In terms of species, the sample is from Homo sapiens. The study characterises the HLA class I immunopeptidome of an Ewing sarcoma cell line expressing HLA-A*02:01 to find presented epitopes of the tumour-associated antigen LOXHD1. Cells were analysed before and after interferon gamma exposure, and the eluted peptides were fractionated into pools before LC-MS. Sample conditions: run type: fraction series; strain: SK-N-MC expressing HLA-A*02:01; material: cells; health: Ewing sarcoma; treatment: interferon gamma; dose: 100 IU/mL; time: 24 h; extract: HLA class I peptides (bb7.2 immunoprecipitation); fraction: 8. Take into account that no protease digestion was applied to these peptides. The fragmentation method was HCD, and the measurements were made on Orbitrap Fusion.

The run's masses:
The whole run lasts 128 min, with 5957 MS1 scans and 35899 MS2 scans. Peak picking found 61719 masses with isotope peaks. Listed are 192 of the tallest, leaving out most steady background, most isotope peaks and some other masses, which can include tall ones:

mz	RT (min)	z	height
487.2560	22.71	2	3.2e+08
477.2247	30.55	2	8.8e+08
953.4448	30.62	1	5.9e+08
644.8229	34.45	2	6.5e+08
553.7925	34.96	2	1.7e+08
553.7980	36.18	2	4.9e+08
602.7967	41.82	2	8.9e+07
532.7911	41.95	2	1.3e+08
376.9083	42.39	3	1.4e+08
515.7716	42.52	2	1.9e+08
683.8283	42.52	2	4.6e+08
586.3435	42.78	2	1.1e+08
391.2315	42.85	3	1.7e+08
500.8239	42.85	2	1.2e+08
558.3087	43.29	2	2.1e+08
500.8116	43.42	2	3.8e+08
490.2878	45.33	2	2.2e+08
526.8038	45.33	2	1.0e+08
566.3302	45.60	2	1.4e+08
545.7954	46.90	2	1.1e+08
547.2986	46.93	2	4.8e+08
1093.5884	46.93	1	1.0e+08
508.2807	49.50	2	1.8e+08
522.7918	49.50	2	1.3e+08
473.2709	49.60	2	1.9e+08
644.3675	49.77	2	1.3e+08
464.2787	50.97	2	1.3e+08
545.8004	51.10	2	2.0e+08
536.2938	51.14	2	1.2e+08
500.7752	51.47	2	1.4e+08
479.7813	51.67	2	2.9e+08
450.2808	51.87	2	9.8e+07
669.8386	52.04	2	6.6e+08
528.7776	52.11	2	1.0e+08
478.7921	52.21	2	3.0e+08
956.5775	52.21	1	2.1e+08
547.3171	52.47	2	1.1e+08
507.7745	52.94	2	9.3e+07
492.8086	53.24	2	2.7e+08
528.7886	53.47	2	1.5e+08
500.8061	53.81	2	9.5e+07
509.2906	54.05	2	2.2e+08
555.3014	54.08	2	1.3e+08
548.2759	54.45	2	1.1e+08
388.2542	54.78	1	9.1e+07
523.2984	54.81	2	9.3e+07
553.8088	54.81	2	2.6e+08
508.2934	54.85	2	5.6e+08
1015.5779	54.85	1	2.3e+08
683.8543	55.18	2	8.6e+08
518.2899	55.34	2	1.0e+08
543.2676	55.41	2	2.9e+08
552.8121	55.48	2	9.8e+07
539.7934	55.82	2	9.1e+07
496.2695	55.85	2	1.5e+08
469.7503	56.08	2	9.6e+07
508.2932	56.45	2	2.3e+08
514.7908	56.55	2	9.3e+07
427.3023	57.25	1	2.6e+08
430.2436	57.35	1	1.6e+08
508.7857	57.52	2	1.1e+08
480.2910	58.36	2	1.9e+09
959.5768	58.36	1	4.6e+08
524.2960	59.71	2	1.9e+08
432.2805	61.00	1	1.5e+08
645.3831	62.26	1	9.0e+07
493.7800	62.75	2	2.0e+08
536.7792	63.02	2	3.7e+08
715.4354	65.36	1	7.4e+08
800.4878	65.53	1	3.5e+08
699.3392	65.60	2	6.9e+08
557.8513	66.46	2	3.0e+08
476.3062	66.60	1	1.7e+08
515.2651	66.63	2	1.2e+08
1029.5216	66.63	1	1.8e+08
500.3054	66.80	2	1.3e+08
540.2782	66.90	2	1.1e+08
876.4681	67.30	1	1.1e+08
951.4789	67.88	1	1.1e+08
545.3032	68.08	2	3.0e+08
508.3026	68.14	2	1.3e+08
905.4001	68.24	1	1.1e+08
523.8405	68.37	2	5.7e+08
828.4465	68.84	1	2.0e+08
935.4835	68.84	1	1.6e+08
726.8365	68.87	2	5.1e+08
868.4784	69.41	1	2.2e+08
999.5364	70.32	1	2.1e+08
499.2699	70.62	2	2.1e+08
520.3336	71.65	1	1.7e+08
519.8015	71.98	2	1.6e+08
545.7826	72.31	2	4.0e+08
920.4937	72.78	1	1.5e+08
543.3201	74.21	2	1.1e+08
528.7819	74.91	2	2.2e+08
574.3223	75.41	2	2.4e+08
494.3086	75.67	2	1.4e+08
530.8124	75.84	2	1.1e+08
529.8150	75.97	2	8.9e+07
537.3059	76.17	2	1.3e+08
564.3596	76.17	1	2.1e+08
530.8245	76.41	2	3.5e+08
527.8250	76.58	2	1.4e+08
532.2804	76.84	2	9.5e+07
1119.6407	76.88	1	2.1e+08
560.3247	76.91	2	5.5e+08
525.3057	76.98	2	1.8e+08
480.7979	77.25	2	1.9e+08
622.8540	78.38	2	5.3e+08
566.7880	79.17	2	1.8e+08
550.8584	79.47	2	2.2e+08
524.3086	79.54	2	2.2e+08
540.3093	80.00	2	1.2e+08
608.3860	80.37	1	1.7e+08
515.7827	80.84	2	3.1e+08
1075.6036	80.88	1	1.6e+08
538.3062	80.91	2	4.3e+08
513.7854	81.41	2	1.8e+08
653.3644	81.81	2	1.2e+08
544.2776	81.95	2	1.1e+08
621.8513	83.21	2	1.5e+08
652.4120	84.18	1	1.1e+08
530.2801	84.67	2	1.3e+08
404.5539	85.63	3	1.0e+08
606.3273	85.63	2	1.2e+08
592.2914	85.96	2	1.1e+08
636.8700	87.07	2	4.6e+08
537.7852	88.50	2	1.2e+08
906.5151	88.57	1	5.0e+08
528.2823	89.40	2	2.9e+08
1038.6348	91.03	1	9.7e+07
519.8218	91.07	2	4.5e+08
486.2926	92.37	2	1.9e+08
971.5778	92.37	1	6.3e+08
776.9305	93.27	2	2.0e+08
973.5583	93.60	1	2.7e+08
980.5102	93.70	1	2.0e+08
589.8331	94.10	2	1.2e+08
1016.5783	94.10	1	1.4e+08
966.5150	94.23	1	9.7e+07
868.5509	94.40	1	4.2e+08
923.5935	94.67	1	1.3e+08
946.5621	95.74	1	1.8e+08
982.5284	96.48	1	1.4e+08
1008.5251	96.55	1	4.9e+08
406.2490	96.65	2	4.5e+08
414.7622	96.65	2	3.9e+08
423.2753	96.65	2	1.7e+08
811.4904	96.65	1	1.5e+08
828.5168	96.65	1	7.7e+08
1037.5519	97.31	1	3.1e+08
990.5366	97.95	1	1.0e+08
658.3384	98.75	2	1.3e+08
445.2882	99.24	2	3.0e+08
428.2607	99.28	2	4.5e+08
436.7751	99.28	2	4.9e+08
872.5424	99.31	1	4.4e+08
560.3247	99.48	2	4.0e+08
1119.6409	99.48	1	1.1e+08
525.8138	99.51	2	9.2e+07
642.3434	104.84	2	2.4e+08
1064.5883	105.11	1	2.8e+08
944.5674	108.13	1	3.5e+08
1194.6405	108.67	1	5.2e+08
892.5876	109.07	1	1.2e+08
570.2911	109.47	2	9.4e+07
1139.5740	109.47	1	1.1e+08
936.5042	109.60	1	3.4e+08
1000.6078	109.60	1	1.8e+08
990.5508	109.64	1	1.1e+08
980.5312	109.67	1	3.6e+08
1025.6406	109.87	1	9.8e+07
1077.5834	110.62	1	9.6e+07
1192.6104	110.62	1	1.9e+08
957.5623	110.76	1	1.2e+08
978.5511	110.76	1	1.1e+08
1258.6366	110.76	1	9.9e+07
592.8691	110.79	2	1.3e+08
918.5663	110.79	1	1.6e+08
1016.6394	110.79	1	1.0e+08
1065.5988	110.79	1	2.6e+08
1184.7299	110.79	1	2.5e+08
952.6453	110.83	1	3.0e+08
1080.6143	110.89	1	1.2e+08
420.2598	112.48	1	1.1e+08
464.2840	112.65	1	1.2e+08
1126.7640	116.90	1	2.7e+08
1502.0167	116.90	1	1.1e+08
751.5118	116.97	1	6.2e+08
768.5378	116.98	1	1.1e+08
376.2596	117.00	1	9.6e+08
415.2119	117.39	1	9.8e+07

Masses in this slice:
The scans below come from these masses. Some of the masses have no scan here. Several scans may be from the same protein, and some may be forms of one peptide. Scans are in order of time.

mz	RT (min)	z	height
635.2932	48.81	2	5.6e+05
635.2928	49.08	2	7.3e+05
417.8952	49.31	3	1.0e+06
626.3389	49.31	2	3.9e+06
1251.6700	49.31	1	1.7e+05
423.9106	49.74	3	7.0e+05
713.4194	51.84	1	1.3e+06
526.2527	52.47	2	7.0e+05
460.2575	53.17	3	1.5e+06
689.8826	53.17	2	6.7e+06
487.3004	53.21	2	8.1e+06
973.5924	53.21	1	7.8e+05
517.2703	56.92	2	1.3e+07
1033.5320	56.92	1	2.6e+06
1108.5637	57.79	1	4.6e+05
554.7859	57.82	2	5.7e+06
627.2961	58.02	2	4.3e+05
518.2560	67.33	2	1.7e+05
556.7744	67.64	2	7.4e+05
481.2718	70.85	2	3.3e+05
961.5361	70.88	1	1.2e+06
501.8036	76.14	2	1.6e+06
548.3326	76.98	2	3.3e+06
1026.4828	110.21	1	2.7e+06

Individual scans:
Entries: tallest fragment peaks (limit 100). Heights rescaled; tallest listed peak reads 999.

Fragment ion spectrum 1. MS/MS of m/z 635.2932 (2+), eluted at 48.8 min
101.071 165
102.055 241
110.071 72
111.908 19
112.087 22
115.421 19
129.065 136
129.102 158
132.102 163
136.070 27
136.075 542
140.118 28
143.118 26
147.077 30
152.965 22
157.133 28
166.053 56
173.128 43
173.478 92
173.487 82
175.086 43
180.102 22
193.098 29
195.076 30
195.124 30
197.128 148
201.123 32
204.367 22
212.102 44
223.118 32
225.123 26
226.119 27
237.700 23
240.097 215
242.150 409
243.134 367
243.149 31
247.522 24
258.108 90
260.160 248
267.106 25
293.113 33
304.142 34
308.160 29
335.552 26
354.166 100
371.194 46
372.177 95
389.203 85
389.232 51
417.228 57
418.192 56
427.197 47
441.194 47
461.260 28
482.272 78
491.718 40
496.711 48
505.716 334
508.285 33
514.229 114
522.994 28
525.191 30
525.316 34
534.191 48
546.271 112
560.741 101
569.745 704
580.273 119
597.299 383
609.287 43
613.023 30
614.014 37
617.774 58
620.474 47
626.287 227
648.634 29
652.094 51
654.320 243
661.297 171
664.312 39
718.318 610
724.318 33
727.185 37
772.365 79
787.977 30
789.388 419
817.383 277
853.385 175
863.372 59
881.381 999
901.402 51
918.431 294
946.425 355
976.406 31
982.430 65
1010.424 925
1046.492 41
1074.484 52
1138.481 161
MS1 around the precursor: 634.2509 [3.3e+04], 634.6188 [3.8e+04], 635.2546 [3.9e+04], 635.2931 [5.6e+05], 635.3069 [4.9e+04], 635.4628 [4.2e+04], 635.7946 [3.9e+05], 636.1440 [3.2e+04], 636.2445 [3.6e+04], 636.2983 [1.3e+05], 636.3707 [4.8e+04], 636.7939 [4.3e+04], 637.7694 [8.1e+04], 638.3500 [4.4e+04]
Ions assigned: 881.381: b7, 1010.424: b8, 569.745: b9 2+, 718.318: b6, 136.075: imm(Y), 242.150: y2-H2O, 597.299: b5-CH4SO, 243.134: y2-NH3, 946.425: b8-CH4SO, 505.716: b8 2+, 817.383: b7-CH4SO, 260.160: y2, 654.320: b6-CH4SO, 102.055: imm(E), 626.287: precursor-H2O 2+, 240.097: int EQ-H2O, 853.385: a7, 661.297: b5, 101.071: imm(Q), 132.102: y1, 1138.481: b9, 546.271: b4, 560.741: b9-H2O 2+, 372.177: y3-NH3, 258.108: int EQ, 389.203: y3, 482.272: b4-CH4SO, 982.430: a8, 863.372: b7-H2O, 417.228: b3, 1074.484: b9-CH4SO, 389.232: a3, 496.711: b8-H2O 2+, 441.194: b7 2+, 371.194: y3-H2O, 609.287: y5, 304.142: b2, 724.318: y6, 293.113: int YE, 112.087: imm(R-NH3)
Likeliest peptide: RM[Oxidation]LEDGYEQL, probability 0.99
From: Ubiquitin-protein ligase E3B (UBE3B, Q7Z3V4)

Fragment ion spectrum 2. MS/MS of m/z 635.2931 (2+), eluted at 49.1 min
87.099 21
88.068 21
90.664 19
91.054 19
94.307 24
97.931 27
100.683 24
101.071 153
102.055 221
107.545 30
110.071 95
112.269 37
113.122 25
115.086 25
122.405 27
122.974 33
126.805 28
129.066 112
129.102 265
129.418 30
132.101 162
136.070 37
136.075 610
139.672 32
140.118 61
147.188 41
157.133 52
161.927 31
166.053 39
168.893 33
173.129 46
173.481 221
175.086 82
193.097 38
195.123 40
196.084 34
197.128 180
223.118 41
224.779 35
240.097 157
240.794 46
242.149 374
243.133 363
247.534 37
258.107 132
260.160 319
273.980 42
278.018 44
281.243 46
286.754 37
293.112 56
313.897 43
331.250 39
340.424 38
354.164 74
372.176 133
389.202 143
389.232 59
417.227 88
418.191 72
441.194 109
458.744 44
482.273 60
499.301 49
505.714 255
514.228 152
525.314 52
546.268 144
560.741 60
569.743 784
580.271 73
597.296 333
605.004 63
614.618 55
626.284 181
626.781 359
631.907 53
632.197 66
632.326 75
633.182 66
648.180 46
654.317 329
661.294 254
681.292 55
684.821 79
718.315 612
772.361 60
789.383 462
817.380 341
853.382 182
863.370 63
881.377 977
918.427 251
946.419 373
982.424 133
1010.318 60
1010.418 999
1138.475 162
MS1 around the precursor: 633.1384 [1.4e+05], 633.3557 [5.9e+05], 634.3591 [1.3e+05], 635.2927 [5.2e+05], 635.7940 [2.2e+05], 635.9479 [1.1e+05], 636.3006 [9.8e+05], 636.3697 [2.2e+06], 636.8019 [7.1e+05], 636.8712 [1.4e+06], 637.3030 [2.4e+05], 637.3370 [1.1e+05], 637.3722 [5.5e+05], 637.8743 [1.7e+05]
The same precursor as scan 1 and at about the same time. Recurring here: scan 1's b7 2+, b8, b8 2+, b9, b9 2+, y1, y2 and y3.
Ions assigned: 1010.418: b8, 881.377: b7, 569.743: b9 2+, 718.315: b6, 136.075: imm(Y), 242.149: y2-H2O, 946.419: b8-CH4SO, 243.133: y2-NH3, 626.781: precursor-NH3 2+, 817.380: b7-CH4SO, 597.296: b5-CH4SO, 654.317: b6-CH4SO, 260.160: y2, 505.714: b8 2+, 661.294: b5, 102.055: imm(E), 853.382: a7, 626.284: precursor-H2O 2+, 132.101: y1, 1138.475: b9, 240.097: int EQ-H2O, 101.071: imm(Q), 546.268: b4, 389.202: y3, 372.176: y3-NH3, 982.424: a8, 258.107: int EQ, 441.194: b7 2+, 417.227: b3, 863.370: b7-H2O, 482.273: b4-CH4SO, 560.741: b9-H2O 2+, 389.232: a3, 293.112: int YE
Likeliest peptide: RM[Oxidation]LEDGYEQL, probability 0.99
From: Ubiquitin-protein ligase E3B (UBE3B, Q7Z3V4)

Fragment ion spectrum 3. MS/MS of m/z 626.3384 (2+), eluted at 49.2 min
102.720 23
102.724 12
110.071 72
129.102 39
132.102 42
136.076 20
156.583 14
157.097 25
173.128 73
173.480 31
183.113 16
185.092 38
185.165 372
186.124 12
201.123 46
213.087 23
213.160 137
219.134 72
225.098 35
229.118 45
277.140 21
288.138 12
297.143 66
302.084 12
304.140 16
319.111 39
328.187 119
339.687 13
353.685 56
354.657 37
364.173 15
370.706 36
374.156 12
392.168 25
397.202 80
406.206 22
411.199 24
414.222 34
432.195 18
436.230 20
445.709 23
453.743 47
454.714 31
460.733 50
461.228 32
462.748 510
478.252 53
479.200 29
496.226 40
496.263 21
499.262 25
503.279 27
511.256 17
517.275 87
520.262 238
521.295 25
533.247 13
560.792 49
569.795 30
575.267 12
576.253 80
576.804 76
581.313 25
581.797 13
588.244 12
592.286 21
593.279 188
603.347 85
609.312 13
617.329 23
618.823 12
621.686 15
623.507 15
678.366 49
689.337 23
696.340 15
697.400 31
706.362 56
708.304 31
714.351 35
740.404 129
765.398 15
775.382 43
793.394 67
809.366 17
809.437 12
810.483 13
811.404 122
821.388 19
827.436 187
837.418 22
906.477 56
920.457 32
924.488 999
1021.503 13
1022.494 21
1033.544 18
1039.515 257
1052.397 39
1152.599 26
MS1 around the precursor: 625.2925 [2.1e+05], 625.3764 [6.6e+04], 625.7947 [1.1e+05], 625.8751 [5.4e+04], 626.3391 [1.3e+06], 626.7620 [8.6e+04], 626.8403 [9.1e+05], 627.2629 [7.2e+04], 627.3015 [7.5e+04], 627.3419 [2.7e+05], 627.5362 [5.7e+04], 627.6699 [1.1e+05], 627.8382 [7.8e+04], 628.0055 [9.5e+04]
Ions assigned: 924.488: y8, 462.748: y8 2+, 185.165: a2, 1039.515: y9, 520.262: y9 2+, 593.279: int PSHRD, 827.436: y7, 213.160: b2, 740.404: y6, 328.187: b3, 517.275: b9 2+, 603.347: y5, 576.804: y10 2+, 219.134: y2, 110.071: imm(H), 706.362: int PSHRDI, 906.477: y8-H2O, 478.252: int PSHR, 460.733: b8 2+, 560.792: b10 2+, 453.743: y8-H2O 2+, 201.123: y2-H2O, 229.118: int LD, 132.102: y1, 496.226: int SHRD, 185.092: int PS, 370.706: y6 2+, 225.098: int SH, 414.222: y7 2+, 920.457: b8, 1152.599: y10, 157.097: int PS-CO, 213.087: int DP, 617.329: precursor-H2O 2+, 1022.494: y9-NH3, 1033.544: b9, 511.256: y9-H2O 2+, 1021.503: y9-H2O
Likeliest peptide: VLDPSHRDISL, probability 0.99
From: Tyrosine-protein kinase JAK1 (JAK1, P23458)

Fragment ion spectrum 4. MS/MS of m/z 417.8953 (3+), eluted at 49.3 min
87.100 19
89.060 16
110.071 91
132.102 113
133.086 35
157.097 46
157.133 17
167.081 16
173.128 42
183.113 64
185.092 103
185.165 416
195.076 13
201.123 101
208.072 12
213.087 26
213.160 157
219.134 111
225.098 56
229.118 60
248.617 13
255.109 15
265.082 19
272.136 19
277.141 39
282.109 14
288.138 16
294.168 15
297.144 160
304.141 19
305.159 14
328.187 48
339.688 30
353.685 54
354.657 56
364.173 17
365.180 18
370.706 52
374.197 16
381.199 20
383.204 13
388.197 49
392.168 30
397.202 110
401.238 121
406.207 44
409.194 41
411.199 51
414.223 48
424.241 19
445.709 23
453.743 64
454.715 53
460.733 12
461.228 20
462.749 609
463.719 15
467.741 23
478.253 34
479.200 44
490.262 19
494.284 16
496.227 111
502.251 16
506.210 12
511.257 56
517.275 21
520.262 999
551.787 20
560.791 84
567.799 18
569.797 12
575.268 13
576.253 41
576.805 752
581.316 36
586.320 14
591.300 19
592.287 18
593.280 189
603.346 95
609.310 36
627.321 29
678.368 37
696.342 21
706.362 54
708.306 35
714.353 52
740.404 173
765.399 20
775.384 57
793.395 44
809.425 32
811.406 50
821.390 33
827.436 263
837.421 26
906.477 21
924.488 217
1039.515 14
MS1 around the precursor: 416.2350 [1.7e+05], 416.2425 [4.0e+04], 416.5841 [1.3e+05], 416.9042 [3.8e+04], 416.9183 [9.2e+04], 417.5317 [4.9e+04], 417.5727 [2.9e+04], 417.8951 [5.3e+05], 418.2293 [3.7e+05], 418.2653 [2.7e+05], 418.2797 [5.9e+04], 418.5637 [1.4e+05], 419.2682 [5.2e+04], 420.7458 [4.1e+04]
The same neutral mass as scan 3, at another charge and at about the same time. Recurring here: that scan's y6 2+, y7, y7 2+, y8, y8 2+, y9, y9 2+ and y10 2+.
Ions assigned: 520.262: y9 2+, 576.805: y10 2+, 462.749: y8 2+, 185.165: a2, 827.436: y7, 924.488: y8, 593.280: int PSHRD, 740.404: y6, 213.160: b2, 132.102: y1, 496.227: int SHRD, 219.134: y2, 185.092: int PS, 201.123: y2-H2O, 603.346: y5, 110.071: imm(H), 560.791: b10 2+, 453.743: y8-H2O 2+, 229.118: int LD, 511.257: y9-H2O 2+, 225.098: int SH, 706.362: int PSHRDI, 370.706: y6 2+, 328.187: b3, 414.223: y7 2+, 157.097: int PS-CO, 409.194: int HRD, 478.253: int PSHR, 809.425: y7-H2O, 213.087: int DP, 906.477: y8-H2O, 517.275: b9 2+, 551.787: b10-H2O 2+, 381.199: int SHR, 272.136: int RD, 567.799: y10-H2O 2+, 167.081: int PS-H2O, 294.168: int HR, 586.320: y5-NH3, 1039.515: y9, 460.733: b8 2+
Likeliest peptide: VLDPSHRDISL, probability 0.99
From: Tyrosine-protein kinase JAK1 (JAK1, P23458)

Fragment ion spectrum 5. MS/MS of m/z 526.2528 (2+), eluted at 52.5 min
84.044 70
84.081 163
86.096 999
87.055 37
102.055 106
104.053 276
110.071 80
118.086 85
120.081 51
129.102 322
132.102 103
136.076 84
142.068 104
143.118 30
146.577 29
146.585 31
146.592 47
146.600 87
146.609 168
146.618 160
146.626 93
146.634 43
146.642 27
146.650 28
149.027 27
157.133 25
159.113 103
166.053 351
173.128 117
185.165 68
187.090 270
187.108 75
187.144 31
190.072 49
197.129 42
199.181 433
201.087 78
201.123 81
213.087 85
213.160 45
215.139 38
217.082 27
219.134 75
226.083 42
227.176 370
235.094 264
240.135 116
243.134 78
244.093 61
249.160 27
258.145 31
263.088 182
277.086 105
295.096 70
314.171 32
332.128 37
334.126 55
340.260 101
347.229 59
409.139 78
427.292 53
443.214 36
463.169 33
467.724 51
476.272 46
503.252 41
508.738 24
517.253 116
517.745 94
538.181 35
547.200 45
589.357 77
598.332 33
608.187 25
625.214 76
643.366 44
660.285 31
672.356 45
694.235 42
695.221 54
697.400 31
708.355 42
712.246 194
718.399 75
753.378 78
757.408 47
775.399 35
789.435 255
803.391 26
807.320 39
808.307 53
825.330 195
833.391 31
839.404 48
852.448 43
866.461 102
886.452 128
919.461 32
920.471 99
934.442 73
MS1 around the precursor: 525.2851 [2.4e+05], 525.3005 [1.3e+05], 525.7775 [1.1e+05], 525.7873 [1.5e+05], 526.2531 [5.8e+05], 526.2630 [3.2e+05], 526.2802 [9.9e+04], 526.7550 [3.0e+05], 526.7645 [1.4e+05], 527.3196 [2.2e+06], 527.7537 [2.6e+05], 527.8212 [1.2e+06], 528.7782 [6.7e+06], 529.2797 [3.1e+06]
Ions assigned: 86.096: imm(L/I), 199.181: a2, 227.176: b2, 166.053: y1, 104.053: imm(M), 825.330: y7, 712.246: y6, 886.452: b8, 173.128: int IS-CO, 517.253: precursor-H2O 2+, 102.055: imm(E), 277.086: y2-H2O, 340.260: b3, 201.123: int IS, 409.139: y3, 625.214: y5, 84.044: imm(E-H2O), 295.096: y2, 244.093: int EN, 695.221: y6-NH3, 427.292: b4, 808.307: y7-NH3, 757.408: b7, 643.366: b6, 226.083: int EN-H2O, 694.235: y6-H2O, 807.320: y7-H2O, 87.055: imm(N), 538.181: y4, 217.082: int SE, 608.187: y5-NH3
Likeliest peptide: LLISSENEM[Oxidation], probability 0.99
From: Tyrosine-protein kinase JAK1 (JAK1, P23458)

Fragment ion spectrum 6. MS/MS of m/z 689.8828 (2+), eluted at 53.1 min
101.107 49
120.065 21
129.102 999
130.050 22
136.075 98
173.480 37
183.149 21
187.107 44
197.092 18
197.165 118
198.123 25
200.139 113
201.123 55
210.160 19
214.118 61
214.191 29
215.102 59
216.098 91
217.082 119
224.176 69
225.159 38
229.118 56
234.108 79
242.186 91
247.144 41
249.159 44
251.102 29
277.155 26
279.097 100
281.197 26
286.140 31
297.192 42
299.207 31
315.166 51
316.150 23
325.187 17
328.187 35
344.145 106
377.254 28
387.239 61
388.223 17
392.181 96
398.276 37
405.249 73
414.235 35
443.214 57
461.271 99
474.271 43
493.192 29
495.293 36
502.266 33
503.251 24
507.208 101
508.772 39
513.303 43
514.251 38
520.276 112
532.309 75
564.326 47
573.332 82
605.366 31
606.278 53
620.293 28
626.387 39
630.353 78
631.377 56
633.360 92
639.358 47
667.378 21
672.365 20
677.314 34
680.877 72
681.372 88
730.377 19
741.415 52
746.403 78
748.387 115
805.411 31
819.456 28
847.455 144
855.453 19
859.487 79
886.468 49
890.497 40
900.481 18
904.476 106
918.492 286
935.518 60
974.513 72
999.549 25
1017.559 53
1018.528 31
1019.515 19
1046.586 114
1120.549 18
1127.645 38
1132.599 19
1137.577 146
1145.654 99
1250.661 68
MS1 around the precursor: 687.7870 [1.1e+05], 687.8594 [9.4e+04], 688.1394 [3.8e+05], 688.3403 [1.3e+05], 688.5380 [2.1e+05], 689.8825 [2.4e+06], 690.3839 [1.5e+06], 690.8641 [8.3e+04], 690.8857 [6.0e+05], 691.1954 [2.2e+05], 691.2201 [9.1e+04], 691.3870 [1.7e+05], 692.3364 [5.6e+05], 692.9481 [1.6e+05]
Ions assigned: 918.492: b8, 1137.577: y10, 847.455: b7, 217.082: y2-NH3, 748.387: b6, 1046.586: b9, 200.139: int AK, 520.276: b4, 344.145: int DID, 507.208: int YDID, 279.097: int YD, 1145.654: b10, 461.271: y4, 136.075: imm(Y), 392.181: int LYD, 633.360: b5, 242.186: b2, 216.098: y2-H2O, 681.372: precursor-NH3 2+, 573.332: b10 2+, 234.108: y2, 859.487: y8, 746.403: y7, 630.353: b11 2+, 532.309: y5, 405.249: b3, 974.513: y9, 680.877: precursor-H2O 2+, 224.176: b2-H2O, 1250.661: y11, 387.239: b3-H2O, 214.118: int VN, 215.102: int DV, 443.214: int DIDV, 631.377: y6, 229.118: int DI, 201.123: int DI-CO, 315.166: y3-H2O, 101.107: a1, 564.326: b10-H2O 2+, 187.107: int DV-CO, 249.159: int LY-CO, 890.497: a8, 1127.645: b10-H2O, 225.159: b2-NH3, 398.276: int VAKV, 414.235: int DVAK, 328.187: int IDV, 502.266: b4-H2O, 286.140: int DVA, 605.366: a5, 299.207: int VAK, 251.102: int YD-CO, 214.191: a2, 819.456: a7, 377.254: a3, 277.155: int LY, 503.251: b4-NH3, 316.150: y3-NH3, 120.065: y1, 730.377: b6-H2O, 1120.549: y10-NH3, 900.481: b8-H2O, 388.223: b3-NH3
Likeliest peptide: KLYDIDVAKVNT, probability 0.99
From: Large ribosomal subunit protein uL23 (RPL23A, P62750)

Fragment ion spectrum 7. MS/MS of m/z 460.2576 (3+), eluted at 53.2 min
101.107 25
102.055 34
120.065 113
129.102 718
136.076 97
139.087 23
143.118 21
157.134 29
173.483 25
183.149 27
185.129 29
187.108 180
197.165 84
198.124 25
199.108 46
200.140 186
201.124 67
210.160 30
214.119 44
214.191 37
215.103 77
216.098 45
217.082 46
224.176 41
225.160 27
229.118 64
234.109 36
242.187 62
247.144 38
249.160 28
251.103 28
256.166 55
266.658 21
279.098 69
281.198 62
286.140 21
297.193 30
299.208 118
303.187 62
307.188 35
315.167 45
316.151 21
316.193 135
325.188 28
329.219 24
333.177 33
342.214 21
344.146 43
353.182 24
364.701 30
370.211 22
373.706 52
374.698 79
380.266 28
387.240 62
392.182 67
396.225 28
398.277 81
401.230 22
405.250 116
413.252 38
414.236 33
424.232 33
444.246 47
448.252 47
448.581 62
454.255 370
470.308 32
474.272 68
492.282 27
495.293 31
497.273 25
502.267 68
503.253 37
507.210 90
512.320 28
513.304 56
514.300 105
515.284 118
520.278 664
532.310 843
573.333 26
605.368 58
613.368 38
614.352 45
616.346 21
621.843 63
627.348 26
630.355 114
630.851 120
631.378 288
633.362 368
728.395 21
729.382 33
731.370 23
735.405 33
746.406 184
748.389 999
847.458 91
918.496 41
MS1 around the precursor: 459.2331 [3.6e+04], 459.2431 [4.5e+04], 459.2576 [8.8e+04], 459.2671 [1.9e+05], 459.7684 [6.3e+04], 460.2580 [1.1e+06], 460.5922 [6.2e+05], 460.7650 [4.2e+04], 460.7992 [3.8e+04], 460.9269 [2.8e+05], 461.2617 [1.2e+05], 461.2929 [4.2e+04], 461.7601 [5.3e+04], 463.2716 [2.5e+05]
The same neutral mass as scan 6, at another charge and at about the same time. Shared peaks include scan 6's b8, b10 2+, b11 2+, y1, y2, y5, y6 and y7.
Ions assigned: 748.389: b6, 532.310: y5, 520.278: b4, 454.255: precursor-H2O 3+, 633.362: b5, 631.378: y6, 200.140: int AK, 746.406: y7, 187.108: int DV-CO, 316.193: y6 2+, 630.851: b11 2+ 13C, 515.284: y5-NH3, 299.208: int VAK, 405.250: b3, 630.355: b11 2+, 120.065: y1, 514.300: y5-H2O, 136.076: imm(Y), 847.458: b7, 507.210: int YDID, 398.277: int VAKV, 374.698: b6 2+, 215.103: int DV, 279.098: int YD, 502.267: b4-H2O, 392.182: int LYD, 201.124: int DI-CO, 229.118: int DI, 621.843: b11-NH3 2+, 387.240: b3-H2O, 242.187: b2, 605.368: a5, 373.706: y7 2+, 444.246: y4-NH3, 217.082: y2-NH3, 315.167: y3-H2O, 614.352: y6-NH3, 216.098: y2-H2O, 214.119: int VN, 344.146: int DID, 224.176: b2-H2O, 918.496: b8, 413.252: int AKVN, 613.368: y6-H2O, 214.191: a2, 503.253: b4-NH3, 234.109: y2, 307.188: y6-H2O 2+, 102.055: y1-H2O, 333.177: y3, 424.232: b7 2+, 414.236: int DVAK, 729.382: y7-NH3, 364.701: y7-H2O 2+, 251.103: int YD-CO, 492.282: a4, 225.160: b2-NH3, 573.333: b10 2+, 101.107: a1, 266.658: y5 2+, 728.395: y7-H2O, 342.214: int KVN, 286.140: int DVA, 316.151: y3-NH3
Likeliest peptide: KLYDIDVAKVNT, probability 0.99
From: Large ribosomal subunit protein uL23 (RPL23A, P62750)

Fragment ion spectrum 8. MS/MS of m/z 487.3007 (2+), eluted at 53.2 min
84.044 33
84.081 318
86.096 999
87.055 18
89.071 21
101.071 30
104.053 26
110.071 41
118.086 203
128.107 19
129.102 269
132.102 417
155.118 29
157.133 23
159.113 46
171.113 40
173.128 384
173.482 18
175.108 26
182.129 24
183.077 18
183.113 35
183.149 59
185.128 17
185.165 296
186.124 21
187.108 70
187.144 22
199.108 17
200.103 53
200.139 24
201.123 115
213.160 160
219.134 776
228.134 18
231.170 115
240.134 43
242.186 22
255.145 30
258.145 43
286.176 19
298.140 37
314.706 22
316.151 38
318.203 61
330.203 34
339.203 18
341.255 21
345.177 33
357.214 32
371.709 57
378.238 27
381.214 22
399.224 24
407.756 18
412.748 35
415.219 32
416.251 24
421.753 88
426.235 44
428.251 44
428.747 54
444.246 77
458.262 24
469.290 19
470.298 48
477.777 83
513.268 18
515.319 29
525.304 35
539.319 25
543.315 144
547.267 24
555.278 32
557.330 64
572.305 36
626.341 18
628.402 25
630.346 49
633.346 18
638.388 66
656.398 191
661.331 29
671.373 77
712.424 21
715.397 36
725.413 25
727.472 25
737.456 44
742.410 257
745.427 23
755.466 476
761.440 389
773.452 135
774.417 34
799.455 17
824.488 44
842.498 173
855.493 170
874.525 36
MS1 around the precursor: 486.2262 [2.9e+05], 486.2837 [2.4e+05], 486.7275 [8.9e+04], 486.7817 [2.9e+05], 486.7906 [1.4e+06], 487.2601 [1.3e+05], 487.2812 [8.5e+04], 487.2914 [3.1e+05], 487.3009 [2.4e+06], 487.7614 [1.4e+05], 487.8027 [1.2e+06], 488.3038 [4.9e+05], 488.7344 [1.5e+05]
Ions assigned: 86.096: imm(L/I), 219.134: y2, 755.466: b7, 132.102: y1, 761.440: y7, 84.081: imm(K-NH3), 185.165: a2, 656.398: b6, 842.498: b8, 213.160: b2, 201.123: y2-H2O, 421.753: b8 2+, 444.246: int KESV, 187.108: int SV, 638.388: b6-H2O, 557.330: b5, 318.203: y3, 470.298: b4, 159.113: int SV-CO, 824.488: b8-H2O, 737.456: b7-H2O, 258.145: int KE, 240.134: int KE-H2O, 316.151: int ESV, 298.140: int ESV-H2O, 874.525: y8, 412.748: b8-H2O 2+, 345.177: int KES, 84.044: imm(E-H2O), 415.219: int ESVV, 378.238: b7 2+, 727.472: a7, 628.402: a6, 539.319: b5-H2O, 458.262: int IKES, 242.186: int IK, 341.255: b3, 286.176: int SVV, 633.346: y6
Likeliest peptide: VIKESVVSI, probability 0.99
From: Tyrosine-protein kinase JAK1 (JAK1, P23458)

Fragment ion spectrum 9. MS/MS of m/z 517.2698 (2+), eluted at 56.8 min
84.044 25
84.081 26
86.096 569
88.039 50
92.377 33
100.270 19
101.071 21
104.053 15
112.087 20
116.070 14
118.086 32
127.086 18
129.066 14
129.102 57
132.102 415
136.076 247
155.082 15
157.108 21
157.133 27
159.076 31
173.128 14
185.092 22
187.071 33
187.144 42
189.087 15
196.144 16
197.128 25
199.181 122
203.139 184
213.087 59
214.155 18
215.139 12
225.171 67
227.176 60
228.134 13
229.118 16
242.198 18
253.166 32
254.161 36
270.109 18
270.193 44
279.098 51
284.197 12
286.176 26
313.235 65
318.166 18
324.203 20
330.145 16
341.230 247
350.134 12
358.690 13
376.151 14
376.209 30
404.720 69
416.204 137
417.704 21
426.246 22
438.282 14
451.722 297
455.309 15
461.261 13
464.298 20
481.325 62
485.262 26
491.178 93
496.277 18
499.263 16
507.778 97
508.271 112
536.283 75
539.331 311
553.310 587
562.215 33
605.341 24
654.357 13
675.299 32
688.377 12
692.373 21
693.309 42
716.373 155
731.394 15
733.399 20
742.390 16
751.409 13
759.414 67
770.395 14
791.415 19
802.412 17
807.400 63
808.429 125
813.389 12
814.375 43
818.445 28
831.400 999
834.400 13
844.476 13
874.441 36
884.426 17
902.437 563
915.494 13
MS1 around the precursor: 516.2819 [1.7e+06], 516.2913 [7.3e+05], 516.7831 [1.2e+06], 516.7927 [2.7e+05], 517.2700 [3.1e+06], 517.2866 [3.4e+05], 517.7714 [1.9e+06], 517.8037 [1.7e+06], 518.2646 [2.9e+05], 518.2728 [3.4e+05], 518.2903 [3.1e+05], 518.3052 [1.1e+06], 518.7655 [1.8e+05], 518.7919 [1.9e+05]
Ions assigned: 831.400: b7, 553.310: b5, 86.096: imm(L/I), 902.437: b8, 132.102: y1, 451.722: b8 2+, 136.076: imm(Y), 341.230: b3, 203.139: y2, 716.373: b6, 416.204: b7 2+, 491.178: int PDYD, 536.283: b5-NH3, 313.235: a3, 213.087: int PD, 279.098: int DY, 88.039: imm(D), 270.193: b2, 814.375: b7-NH3, 693.309: y6, 874.441: a8, 562.215: int PDYDA, 187.071: int DA, 675.299: y6-H2O, 253.166: b2-NH3, 159.076: int DA-CO, 185.092: int PD-CO, 112.087: imm(R-NH3), 324.203: b3-NH3, 242.198: a2, 318.166: y3, 884.426: b8-H2O, 438.282: b4, 376.151: int PDY, 358.690: b6 2+, 350.134: int YDA, 813.389: b7-H2O, 688.377: a6
Likeliest peptide: RLAPDYDAL, probability 0.99
From: Large ribosomal subunit protein uL23 (RPL23A, P62750)

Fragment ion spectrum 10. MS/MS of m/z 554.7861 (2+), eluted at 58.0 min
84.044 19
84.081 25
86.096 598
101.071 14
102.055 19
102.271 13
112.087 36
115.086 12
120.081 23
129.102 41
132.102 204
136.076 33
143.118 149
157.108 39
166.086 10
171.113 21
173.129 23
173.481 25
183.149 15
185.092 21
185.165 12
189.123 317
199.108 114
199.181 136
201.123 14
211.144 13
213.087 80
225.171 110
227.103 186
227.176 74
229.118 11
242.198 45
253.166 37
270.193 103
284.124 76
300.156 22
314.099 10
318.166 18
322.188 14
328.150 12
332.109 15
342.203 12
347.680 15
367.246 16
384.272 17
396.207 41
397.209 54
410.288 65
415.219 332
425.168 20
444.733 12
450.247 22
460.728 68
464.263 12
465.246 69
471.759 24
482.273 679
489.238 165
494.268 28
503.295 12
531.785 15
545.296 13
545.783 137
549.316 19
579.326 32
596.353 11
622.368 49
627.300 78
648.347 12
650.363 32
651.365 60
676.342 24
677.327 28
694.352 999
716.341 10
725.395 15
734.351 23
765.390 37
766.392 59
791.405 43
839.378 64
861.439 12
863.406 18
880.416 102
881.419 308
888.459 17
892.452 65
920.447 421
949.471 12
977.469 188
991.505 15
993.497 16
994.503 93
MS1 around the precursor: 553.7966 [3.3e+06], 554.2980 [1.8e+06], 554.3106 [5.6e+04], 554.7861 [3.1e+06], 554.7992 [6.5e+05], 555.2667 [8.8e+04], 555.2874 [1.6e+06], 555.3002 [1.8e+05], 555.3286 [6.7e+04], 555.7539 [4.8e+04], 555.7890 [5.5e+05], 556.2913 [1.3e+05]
Ions assigned: 694.352: b6, 482.273: b4, 86.096: imm(L/I), 920.447: b8, 415.219: y4, 189.123: y2, 132.102: y1, 977.469: b9, 227.103: int PE, 489.238: b9 2+, 545.783: precursor-H2O 2+, 199.108: int PE-CO, 270.193: b2, 213.087: int PD, 627.300: y6, 284.124: int PEG, 465.246: b4-NH3, 460.728: b8 2+, 892.452: a8, 839.378: y8, 397.209: y4-H2O, 242.198: a2, 791.405: b7, 396.207: b7 2+, 253.166: b2-NH3, 112.087: imm(R-NH3), 579.326: b5, 677.327: b6-NH3, 676.342: b6-H2O, 300.156: y3-H2O, 171.113: y2-H2O, 185.092: int PD-CO, 425.168: int PDPD, 84.044: imm(E-H2O), 102.055: imm(E), 318.166: y3, 367.246: b3, 183.149: int LP-CO, 347.680: b6 2+, 211.144: int LP, 464.263: b4-H2O, 949.471: a9
Likeliest peptide: RLPDPDPEGL, probability 0.99
From: Homeobox protein SIX5 (SIX5, Q8N196)
Likely interfering peptide: ILDDTVQRF/2 at m/z 553.80, with 166.086: y1, 227.176: b2, 322.188: y2, 342.203: b3, 450.247: y3, 549.316: y4, 650.363: y5, 765.390: y6, 880.416: y7, 993.497: y8

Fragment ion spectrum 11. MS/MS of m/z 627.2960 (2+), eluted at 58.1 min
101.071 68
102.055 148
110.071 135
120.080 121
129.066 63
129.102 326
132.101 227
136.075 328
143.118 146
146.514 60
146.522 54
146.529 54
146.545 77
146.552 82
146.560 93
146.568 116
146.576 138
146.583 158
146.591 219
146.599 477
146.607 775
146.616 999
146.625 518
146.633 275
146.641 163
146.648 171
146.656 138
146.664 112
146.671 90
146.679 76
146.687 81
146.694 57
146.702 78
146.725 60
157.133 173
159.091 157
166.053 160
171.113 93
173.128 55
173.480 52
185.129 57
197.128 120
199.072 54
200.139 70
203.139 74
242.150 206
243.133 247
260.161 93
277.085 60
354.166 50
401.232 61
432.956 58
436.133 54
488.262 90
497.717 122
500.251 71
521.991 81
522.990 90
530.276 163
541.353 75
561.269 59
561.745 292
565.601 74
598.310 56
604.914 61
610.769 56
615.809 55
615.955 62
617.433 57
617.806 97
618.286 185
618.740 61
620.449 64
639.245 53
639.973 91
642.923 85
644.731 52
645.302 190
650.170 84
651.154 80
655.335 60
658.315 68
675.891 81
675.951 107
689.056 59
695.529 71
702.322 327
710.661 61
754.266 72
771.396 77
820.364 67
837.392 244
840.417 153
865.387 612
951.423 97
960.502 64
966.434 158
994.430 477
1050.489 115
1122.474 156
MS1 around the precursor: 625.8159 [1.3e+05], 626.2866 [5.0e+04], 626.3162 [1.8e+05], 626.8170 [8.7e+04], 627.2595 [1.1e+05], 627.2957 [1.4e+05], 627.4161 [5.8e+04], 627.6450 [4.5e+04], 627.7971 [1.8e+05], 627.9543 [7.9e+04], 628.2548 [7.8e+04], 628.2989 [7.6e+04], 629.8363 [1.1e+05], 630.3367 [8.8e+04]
Against scan 2, this peptide measures about 15.99 Da lighter. Shared peaks include scan 2's y1 and y2. Shifted by that mass: that scan's b3 to 401.232, b4 to 530.276, b5 to 645.302, b6 to 702.322, b7 to 865.387.
Ions assigned: 865.387: b7, 994.430: b8, 136.075: imm(Y), 702.322: b6, 561.745: b9 2+, 243.133: y2-NH3, 837.392: a7, 132.101: y1, 242.150: y2-H2O, 645.302: b5, 618.286: precursor-H2O 2+, 530.276: b4, 966.434: y8, 1122.474: b9, 102.055: imm(E), 497.717: b8 2+, 260.161: y2, 101.071: imm(Q), 401.232: b3
Likeliest peptide: RMLEDGYEQL, probability 0.99
From: Ubiquitin-protein ligase E3B (UBE3B, Q7Z3V4)

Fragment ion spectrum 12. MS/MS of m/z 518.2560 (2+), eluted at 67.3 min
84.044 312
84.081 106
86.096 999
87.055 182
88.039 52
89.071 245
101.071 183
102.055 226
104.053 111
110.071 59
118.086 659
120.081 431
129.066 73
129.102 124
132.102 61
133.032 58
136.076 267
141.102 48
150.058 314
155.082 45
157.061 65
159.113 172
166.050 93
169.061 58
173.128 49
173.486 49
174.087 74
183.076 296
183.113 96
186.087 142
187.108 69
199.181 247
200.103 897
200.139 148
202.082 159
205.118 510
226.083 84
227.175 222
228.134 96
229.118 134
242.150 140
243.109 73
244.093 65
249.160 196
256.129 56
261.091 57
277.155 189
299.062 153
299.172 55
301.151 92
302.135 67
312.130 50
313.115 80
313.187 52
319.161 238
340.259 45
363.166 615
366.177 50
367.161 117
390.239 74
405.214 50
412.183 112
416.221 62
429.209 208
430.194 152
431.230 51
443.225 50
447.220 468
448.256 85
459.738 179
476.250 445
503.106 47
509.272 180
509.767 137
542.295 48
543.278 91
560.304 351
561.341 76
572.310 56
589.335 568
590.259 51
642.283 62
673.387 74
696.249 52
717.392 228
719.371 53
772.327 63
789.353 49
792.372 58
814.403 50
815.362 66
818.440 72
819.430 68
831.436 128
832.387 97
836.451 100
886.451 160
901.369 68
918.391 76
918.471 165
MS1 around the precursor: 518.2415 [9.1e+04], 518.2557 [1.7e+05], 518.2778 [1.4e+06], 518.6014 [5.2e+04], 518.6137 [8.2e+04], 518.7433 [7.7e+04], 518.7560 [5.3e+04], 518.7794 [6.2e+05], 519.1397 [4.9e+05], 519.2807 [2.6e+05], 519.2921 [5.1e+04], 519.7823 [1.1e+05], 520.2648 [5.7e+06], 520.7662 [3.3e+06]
Relative to scan 5, this peptide measures about 15.99 Da lighter. Shared peaks include that scan's b2, b3 and b8. Shifted by that mass: scan 5's y1 to 150.058, y6 to 696.249.
Ions assigned: 86.096: imm(L/I), 150.058: y1, 84.044: imm(E-H2O), 199.181: a2, 102.055: imm(E), 227.175: b2, 87.055: imm(N), 886.451: b8, 104.053: imm(M), 261.091: y2-H2O, 696.249: y6, 340.259: b3
Likeliest peptide: LLISSENEM, probability 0.70
From: Tyrosine-protein kinase JAK1 (JAK1, P23458), if the peptide is right
Likely interfering peptide: AQYLLQNSV/2 at m/z 518.28, with 118.086: y1, 200.103: b2, 205.118: y2, 319.161: y3, 363.166: b3, 447.220: y4, 476.250: b4, 560.304: y5, 589.335: b5, 673.387: y6, 717.392: b6, 831.436: b7, 836.451: y7, 918.471: b8

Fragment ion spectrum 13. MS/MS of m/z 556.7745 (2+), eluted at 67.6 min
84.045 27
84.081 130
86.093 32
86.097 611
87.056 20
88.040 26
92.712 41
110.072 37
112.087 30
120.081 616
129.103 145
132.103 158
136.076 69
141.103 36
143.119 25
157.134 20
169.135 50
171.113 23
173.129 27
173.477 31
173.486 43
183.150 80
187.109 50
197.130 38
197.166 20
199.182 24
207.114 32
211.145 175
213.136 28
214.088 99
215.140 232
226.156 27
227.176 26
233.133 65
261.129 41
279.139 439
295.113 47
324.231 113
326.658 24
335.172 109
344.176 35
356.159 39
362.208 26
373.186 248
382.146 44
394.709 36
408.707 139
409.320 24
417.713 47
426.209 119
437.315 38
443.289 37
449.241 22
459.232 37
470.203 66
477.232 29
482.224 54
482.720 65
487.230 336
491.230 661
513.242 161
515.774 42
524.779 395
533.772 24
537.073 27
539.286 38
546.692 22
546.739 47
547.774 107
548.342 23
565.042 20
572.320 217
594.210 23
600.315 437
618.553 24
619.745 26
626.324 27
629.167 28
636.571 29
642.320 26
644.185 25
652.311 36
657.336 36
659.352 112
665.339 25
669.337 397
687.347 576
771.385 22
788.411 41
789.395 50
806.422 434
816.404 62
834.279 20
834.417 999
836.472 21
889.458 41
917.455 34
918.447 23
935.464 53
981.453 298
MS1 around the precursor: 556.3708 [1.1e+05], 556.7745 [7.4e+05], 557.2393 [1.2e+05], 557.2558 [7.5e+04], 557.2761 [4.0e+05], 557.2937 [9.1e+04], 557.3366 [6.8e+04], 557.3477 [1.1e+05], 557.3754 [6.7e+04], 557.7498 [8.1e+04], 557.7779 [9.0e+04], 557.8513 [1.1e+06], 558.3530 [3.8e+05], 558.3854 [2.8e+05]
Ions assigned: 834.417: b7, 491.230: b8 2+, 120.081: imm(F), 86.097: imm(L/I), 687.347: b6, 279.139: y2, 600.315: b5, 806.422: a7, 669.337: b6-H2O, 524.779: precursor-CH4SO 2+, 487.230: b4, 981.453: b8, 373.186: b3, 215.140: y2-CH4SO, 572.320: a5, 513.242: y4, 132.103: y1, 408.707: b7-H2O 2+, 426.209: y3, 659.352: a6, 335.172: b6-H2O 2+, 547.774: precursor-H2O 2+, 470.203: b4-NH3, 482.720: b8-NH3 2+, 816.404: b7-H2O, 482.224: b8-H2O 2+, 417.713: b7 2+, 295.113: int FM[Oxidation], 382.146: int SFM[Oxidation], 261.129: y2-H2O, 356.159: b3-NH3, 459.232: a4, 344.176: b6 2+, 917.455: b8-CH4SO, 112.087: imm(R-NH3), 626.324: y5, 88.040: imm(D), 362.208: y3-CH4SO, 449.241: y4-CH4SO, 87.056: imm(N)
Likeliest peptide: RTDNISFM[Oxidation]L, probability 0.99
From: Tyrosine-protein kinase JAK1 (JAK1, P23458)

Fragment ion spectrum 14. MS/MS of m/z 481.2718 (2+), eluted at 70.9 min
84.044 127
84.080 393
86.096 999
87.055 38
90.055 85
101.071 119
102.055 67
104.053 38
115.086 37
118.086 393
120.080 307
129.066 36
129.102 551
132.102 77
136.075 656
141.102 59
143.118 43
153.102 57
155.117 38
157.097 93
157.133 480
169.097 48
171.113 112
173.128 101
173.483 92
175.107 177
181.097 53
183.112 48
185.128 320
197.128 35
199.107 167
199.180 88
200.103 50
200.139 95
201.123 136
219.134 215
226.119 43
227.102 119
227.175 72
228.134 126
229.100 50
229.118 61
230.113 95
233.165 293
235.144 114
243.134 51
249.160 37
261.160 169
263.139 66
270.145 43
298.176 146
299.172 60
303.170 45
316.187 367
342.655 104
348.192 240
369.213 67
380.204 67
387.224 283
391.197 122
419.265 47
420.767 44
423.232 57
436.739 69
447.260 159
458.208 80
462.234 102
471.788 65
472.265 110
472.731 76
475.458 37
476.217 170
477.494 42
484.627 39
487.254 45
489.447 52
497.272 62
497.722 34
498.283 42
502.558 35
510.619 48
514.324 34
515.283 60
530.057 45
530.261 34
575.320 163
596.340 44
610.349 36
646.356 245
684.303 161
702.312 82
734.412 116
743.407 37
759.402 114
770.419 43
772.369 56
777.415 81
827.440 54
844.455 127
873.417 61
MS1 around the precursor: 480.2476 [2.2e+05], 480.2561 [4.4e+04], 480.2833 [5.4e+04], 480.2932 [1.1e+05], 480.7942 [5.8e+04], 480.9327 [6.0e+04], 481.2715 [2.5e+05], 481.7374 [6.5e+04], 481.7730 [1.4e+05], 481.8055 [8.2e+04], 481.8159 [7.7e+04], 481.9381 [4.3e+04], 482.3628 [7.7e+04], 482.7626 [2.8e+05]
Ions assigned: 86.096: imm(L/I), 136.075: imm(Y), 157.133: a2, 118.086: y1, 316.187: y3, 185.128: b2, 387.224: y4, 646.356: b6, 348.192: b3, 219.134: y2, 199.107: int PT, 575.320: b5, 447.260: b4, 298.176: y3-H2O, 201.123: y2-H2O, 84.044: imm(Q-NH3), 844.455: b8, 228.134: int VQ, 391.197: int YVQ, 101.071: imm(Q), 235.144: int YV-CO, 759.402: y7-H2O, 171.113: int PT-CO, 472.265: precursor-H2O 2+, 462.234: int YVQA, 200.139: int VQ-CO, 777.415: y7, 369.213: y4-H2O, 263.139: int YV, 497.272: y5-H2O, 299.172: int VQA, 515.283: y5, 141.102: int AP-CO, 181.097: int PT-H2O, 200.103: int QA, 169.097: int AP, 419.265: a4, 596.340: y6-H2O, 270.145: int APT, 743.407: b7
Likeliest peptide: ALYVQAPTV, probability 0.99
From: Pachytene checkpoint protein 2 homolog (TRIP13, Q15645)
Likely interfering peptide: FLPEPMGTA/2 at m/z 481.74, with 90.055: y1, 261.160: b2, 476.217: y5, 487.254: b4, 702.312: y7, 772.369: b7, 873.417: b8

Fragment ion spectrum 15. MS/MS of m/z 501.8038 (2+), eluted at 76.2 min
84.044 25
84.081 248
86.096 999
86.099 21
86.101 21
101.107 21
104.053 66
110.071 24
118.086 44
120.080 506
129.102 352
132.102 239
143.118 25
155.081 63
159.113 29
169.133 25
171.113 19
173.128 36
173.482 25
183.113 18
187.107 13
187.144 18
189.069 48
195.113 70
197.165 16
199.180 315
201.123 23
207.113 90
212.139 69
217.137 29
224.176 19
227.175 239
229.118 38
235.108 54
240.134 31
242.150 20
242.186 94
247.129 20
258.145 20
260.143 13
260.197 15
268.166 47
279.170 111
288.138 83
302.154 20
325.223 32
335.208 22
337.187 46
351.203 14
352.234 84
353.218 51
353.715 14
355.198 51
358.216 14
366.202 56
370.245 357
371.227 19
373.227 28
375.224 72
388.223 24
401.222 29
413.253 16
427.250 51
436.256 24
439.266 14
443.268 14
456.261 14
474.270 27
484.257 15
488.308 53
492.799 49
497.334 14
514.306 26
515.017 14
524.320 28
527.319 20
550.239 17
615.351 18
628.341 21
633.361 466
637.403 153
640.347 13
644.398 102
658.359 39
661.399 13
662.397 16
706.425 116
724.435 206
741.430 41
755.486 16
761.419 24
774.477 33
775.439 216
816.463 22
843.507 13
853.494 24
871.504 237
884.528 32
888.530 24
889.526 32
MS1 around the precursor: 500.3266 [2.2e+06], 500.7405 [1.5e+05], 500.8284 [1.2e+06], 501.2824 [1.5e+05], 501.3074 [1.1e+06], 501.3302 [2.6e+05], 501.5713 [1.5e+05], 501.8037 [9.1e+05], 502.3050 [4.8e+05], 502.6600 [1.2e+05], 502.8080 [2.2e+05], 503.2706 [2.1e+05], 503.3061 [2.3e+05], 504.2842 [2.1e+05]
Ions assigned: 86.096: imm(L/I), 120.080: imm(F), 633.361: y6, 370.245: b3, 84.081: imm(K-NH3), 132.102: y1, 871.504: b8, 724.435: b7, 637.403: b6, 706.425: b7-H2O, 279.170: y2, 242.186: b2, 207.113: int SF-CO, 352.234: b3-H2O, 155.081: int PG, 366.202: y3, 235.108: int SF, 355.198: int PGLS, 353.218: b3-NH3, 427.250: b8-H2O 2+, 492.799: precursor-H2O 2+, 268.166: int PGL, 173.128: int LS-CO, 240.134: int GLS-H2O, 524.320: b5, 84.044: imm(Q-NH3), 143.118: int GL-CO, 436.256: b8 2+, 853.494: b8-H2O, 761.419: y7, 201.123: int LS, 101.107: a1, 258.145: int GLS, 242.150: int LQ, 171.113: int GL, 224.176: b2-H2O, 183.113: int LS-H2O, 615.351: y6-H2O, 353.715: b7-H2O 2+, 843.507: a8
Likeliest peptide: KLQPGLSFL, probability 0.99
From: Protein-L-isoaspartate O-methyltransferase domain-containing protein 1 (PCMTD1, Q96MG8)
Likely interfering peptide: ILMGVLKEV/2 at m/z 501.31, with 118.086: y1, 227.175: b2, 247.129: y2, 358.216: b3, 375.224: y3, 488.308: y4, 514.306: b5, 644.398: y6, 755.486: b7, 775.439: y7, 884.528: b8

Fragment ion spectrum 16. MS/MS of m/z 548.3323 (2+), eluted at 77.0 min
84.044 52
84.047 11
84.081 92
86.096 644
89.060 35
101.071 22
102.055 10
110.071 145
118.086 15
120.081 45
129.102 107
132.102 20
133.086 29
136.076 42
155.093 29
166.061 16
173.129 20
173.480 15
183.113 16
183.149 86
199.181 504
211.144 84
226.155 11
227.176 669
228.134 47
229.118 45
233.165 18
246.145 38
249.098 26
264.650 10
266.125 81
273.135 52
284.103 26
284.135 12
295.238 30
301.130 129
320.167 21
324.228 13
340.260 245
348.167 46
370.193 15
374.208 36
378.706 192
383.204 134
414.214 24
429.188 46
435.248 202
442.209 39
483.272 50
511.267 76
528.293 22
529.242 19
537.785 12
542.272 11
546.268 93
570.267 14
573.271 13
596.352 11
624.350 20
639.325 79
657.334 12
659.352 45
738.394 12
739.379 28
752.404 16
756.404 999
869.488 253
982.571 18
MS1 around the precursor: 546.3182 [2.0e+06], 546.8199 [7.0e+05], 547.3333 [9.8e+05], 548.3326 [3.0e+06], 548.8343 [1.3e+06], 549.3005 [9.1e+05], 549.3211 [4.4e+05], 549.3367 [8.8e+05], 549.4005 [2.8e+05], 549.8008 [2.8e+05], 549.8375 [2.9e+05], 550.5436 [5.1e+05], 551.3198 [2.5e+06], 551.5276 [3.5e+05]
Ions assigned: 756.404: y6, 227.176: b2, 86.096: imm(L/I), 199.181: a2, 869.488: y7, 340.260: b3, 435.248: y7 2+, 378.706: y6 2+, 110.071: imm(H), 383.204: y3, 301.130: int YH, 546.268: y4, 183.149: int LP-CO, 211.144: int LP, 266.125: int HQ, 639.325: int PIYHQ, 511.267: int PIYH, 273.135: int YH-CO, 84.044: imm(Q-NH3), 483.272: y8-NH3 2+, 228.134: y2-H2O, 429.188: int YHQ, 229.118: y2-NH3, 659.352: y5, 136.076: imm(Y), 246.145: y2, 374.208: int PIY, 739.379: y6-NH3, 414.214: int IYH, 101.071: imm(Q), 529.242: y4-NH3, 982.571: y8, 118.086: y1, 370.193: y6-NH3 2+, 324.228: int LLP, 542.272: int IYHQ
Likeliest peptide: LLLPIYHQV, probability 0.99
From: Acetyl-CoA carboxylase 2 (ACACB, O00763)

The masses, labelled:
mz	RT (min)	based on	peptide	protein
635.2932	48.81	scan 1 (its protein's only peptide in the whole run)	RM[Oxidation]LEDGYEQL	UBE3B (rests on one peptide)
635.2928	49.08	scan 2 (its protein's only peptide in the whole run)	RM[Oxidation]LEDGYEQL	UBE3B (rests on one peptide)
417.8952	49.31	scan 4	VLDPSHRDISL	JAK1
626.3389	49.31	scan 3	VLDPSHRDISL	JAK1
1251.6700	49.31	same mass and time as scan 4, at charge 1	VLDPSHRDISL	JAK1
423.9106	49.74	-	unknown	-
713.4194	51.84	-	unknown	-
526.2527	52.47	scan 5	LLISSENEM[Oxidation]	JAK1
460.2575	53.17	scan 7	KLYDIDVAKVNT	RPL23A
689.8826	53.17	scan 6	KLYDIDVAKVNT	RPL23A
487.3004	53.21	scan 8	VIKESVVSI	JAK1
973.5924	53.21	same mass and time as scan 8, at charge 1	VIKESVVSI	JAK1
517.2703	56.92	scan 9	RLAPDYDAL	RPL23A
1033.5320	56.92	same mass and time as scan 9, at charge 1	RLAPDYDAL	RPL23A
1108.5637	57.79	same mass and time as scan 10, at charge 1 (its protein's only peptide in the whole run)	RLPDPDPEGL	SIX5 (rests on one peptide)
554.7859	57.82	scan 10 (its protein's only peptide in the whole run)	RLPDPDPEGL	SIX5 (rests on one peptide)
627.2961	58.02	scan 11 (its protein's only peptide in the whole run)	RMLEDGYEQL	UBE3B (rests on one peptide)
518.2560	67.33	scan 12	LLISSENEM (uncertain)	JAK1, if the peptide is right
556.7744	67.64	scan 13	RTDNISFM[Oxidation]L	JAK1
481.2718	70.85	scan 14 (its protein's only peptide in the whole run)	ALYVQAPTV	TRIP13 (rests on one peptide)
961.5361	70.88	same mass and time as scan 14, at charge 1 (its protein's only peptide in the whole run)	ALYVQAPTV	TRIP13 (rests on one peptide)
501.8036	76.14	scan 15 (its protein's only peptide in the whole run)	KLQPGLSFL	PCMTD1 (rests on one peptide)
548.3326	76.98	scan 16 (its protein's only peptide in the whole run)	LLLPIYHQV	ACACB (rests on one peptide)
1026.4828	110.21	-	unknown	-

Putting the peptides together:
- Scans 3, 4, 5, 8 and 13: 4 peptides of Tyrosine-protein kinase JAK1 (JAK1, P23458). These scans cover residues 291-299, 376-384, 532-540 and 623-633 of its 1154 residues. Scan 12 may belong here too.
- Scans 6, 7 and 9: 2 peptides of Large ribosomal subunit protein uL23 (RPL23A, P62750). These scans cover residues 115-126 and 139-147 of its 156 residues.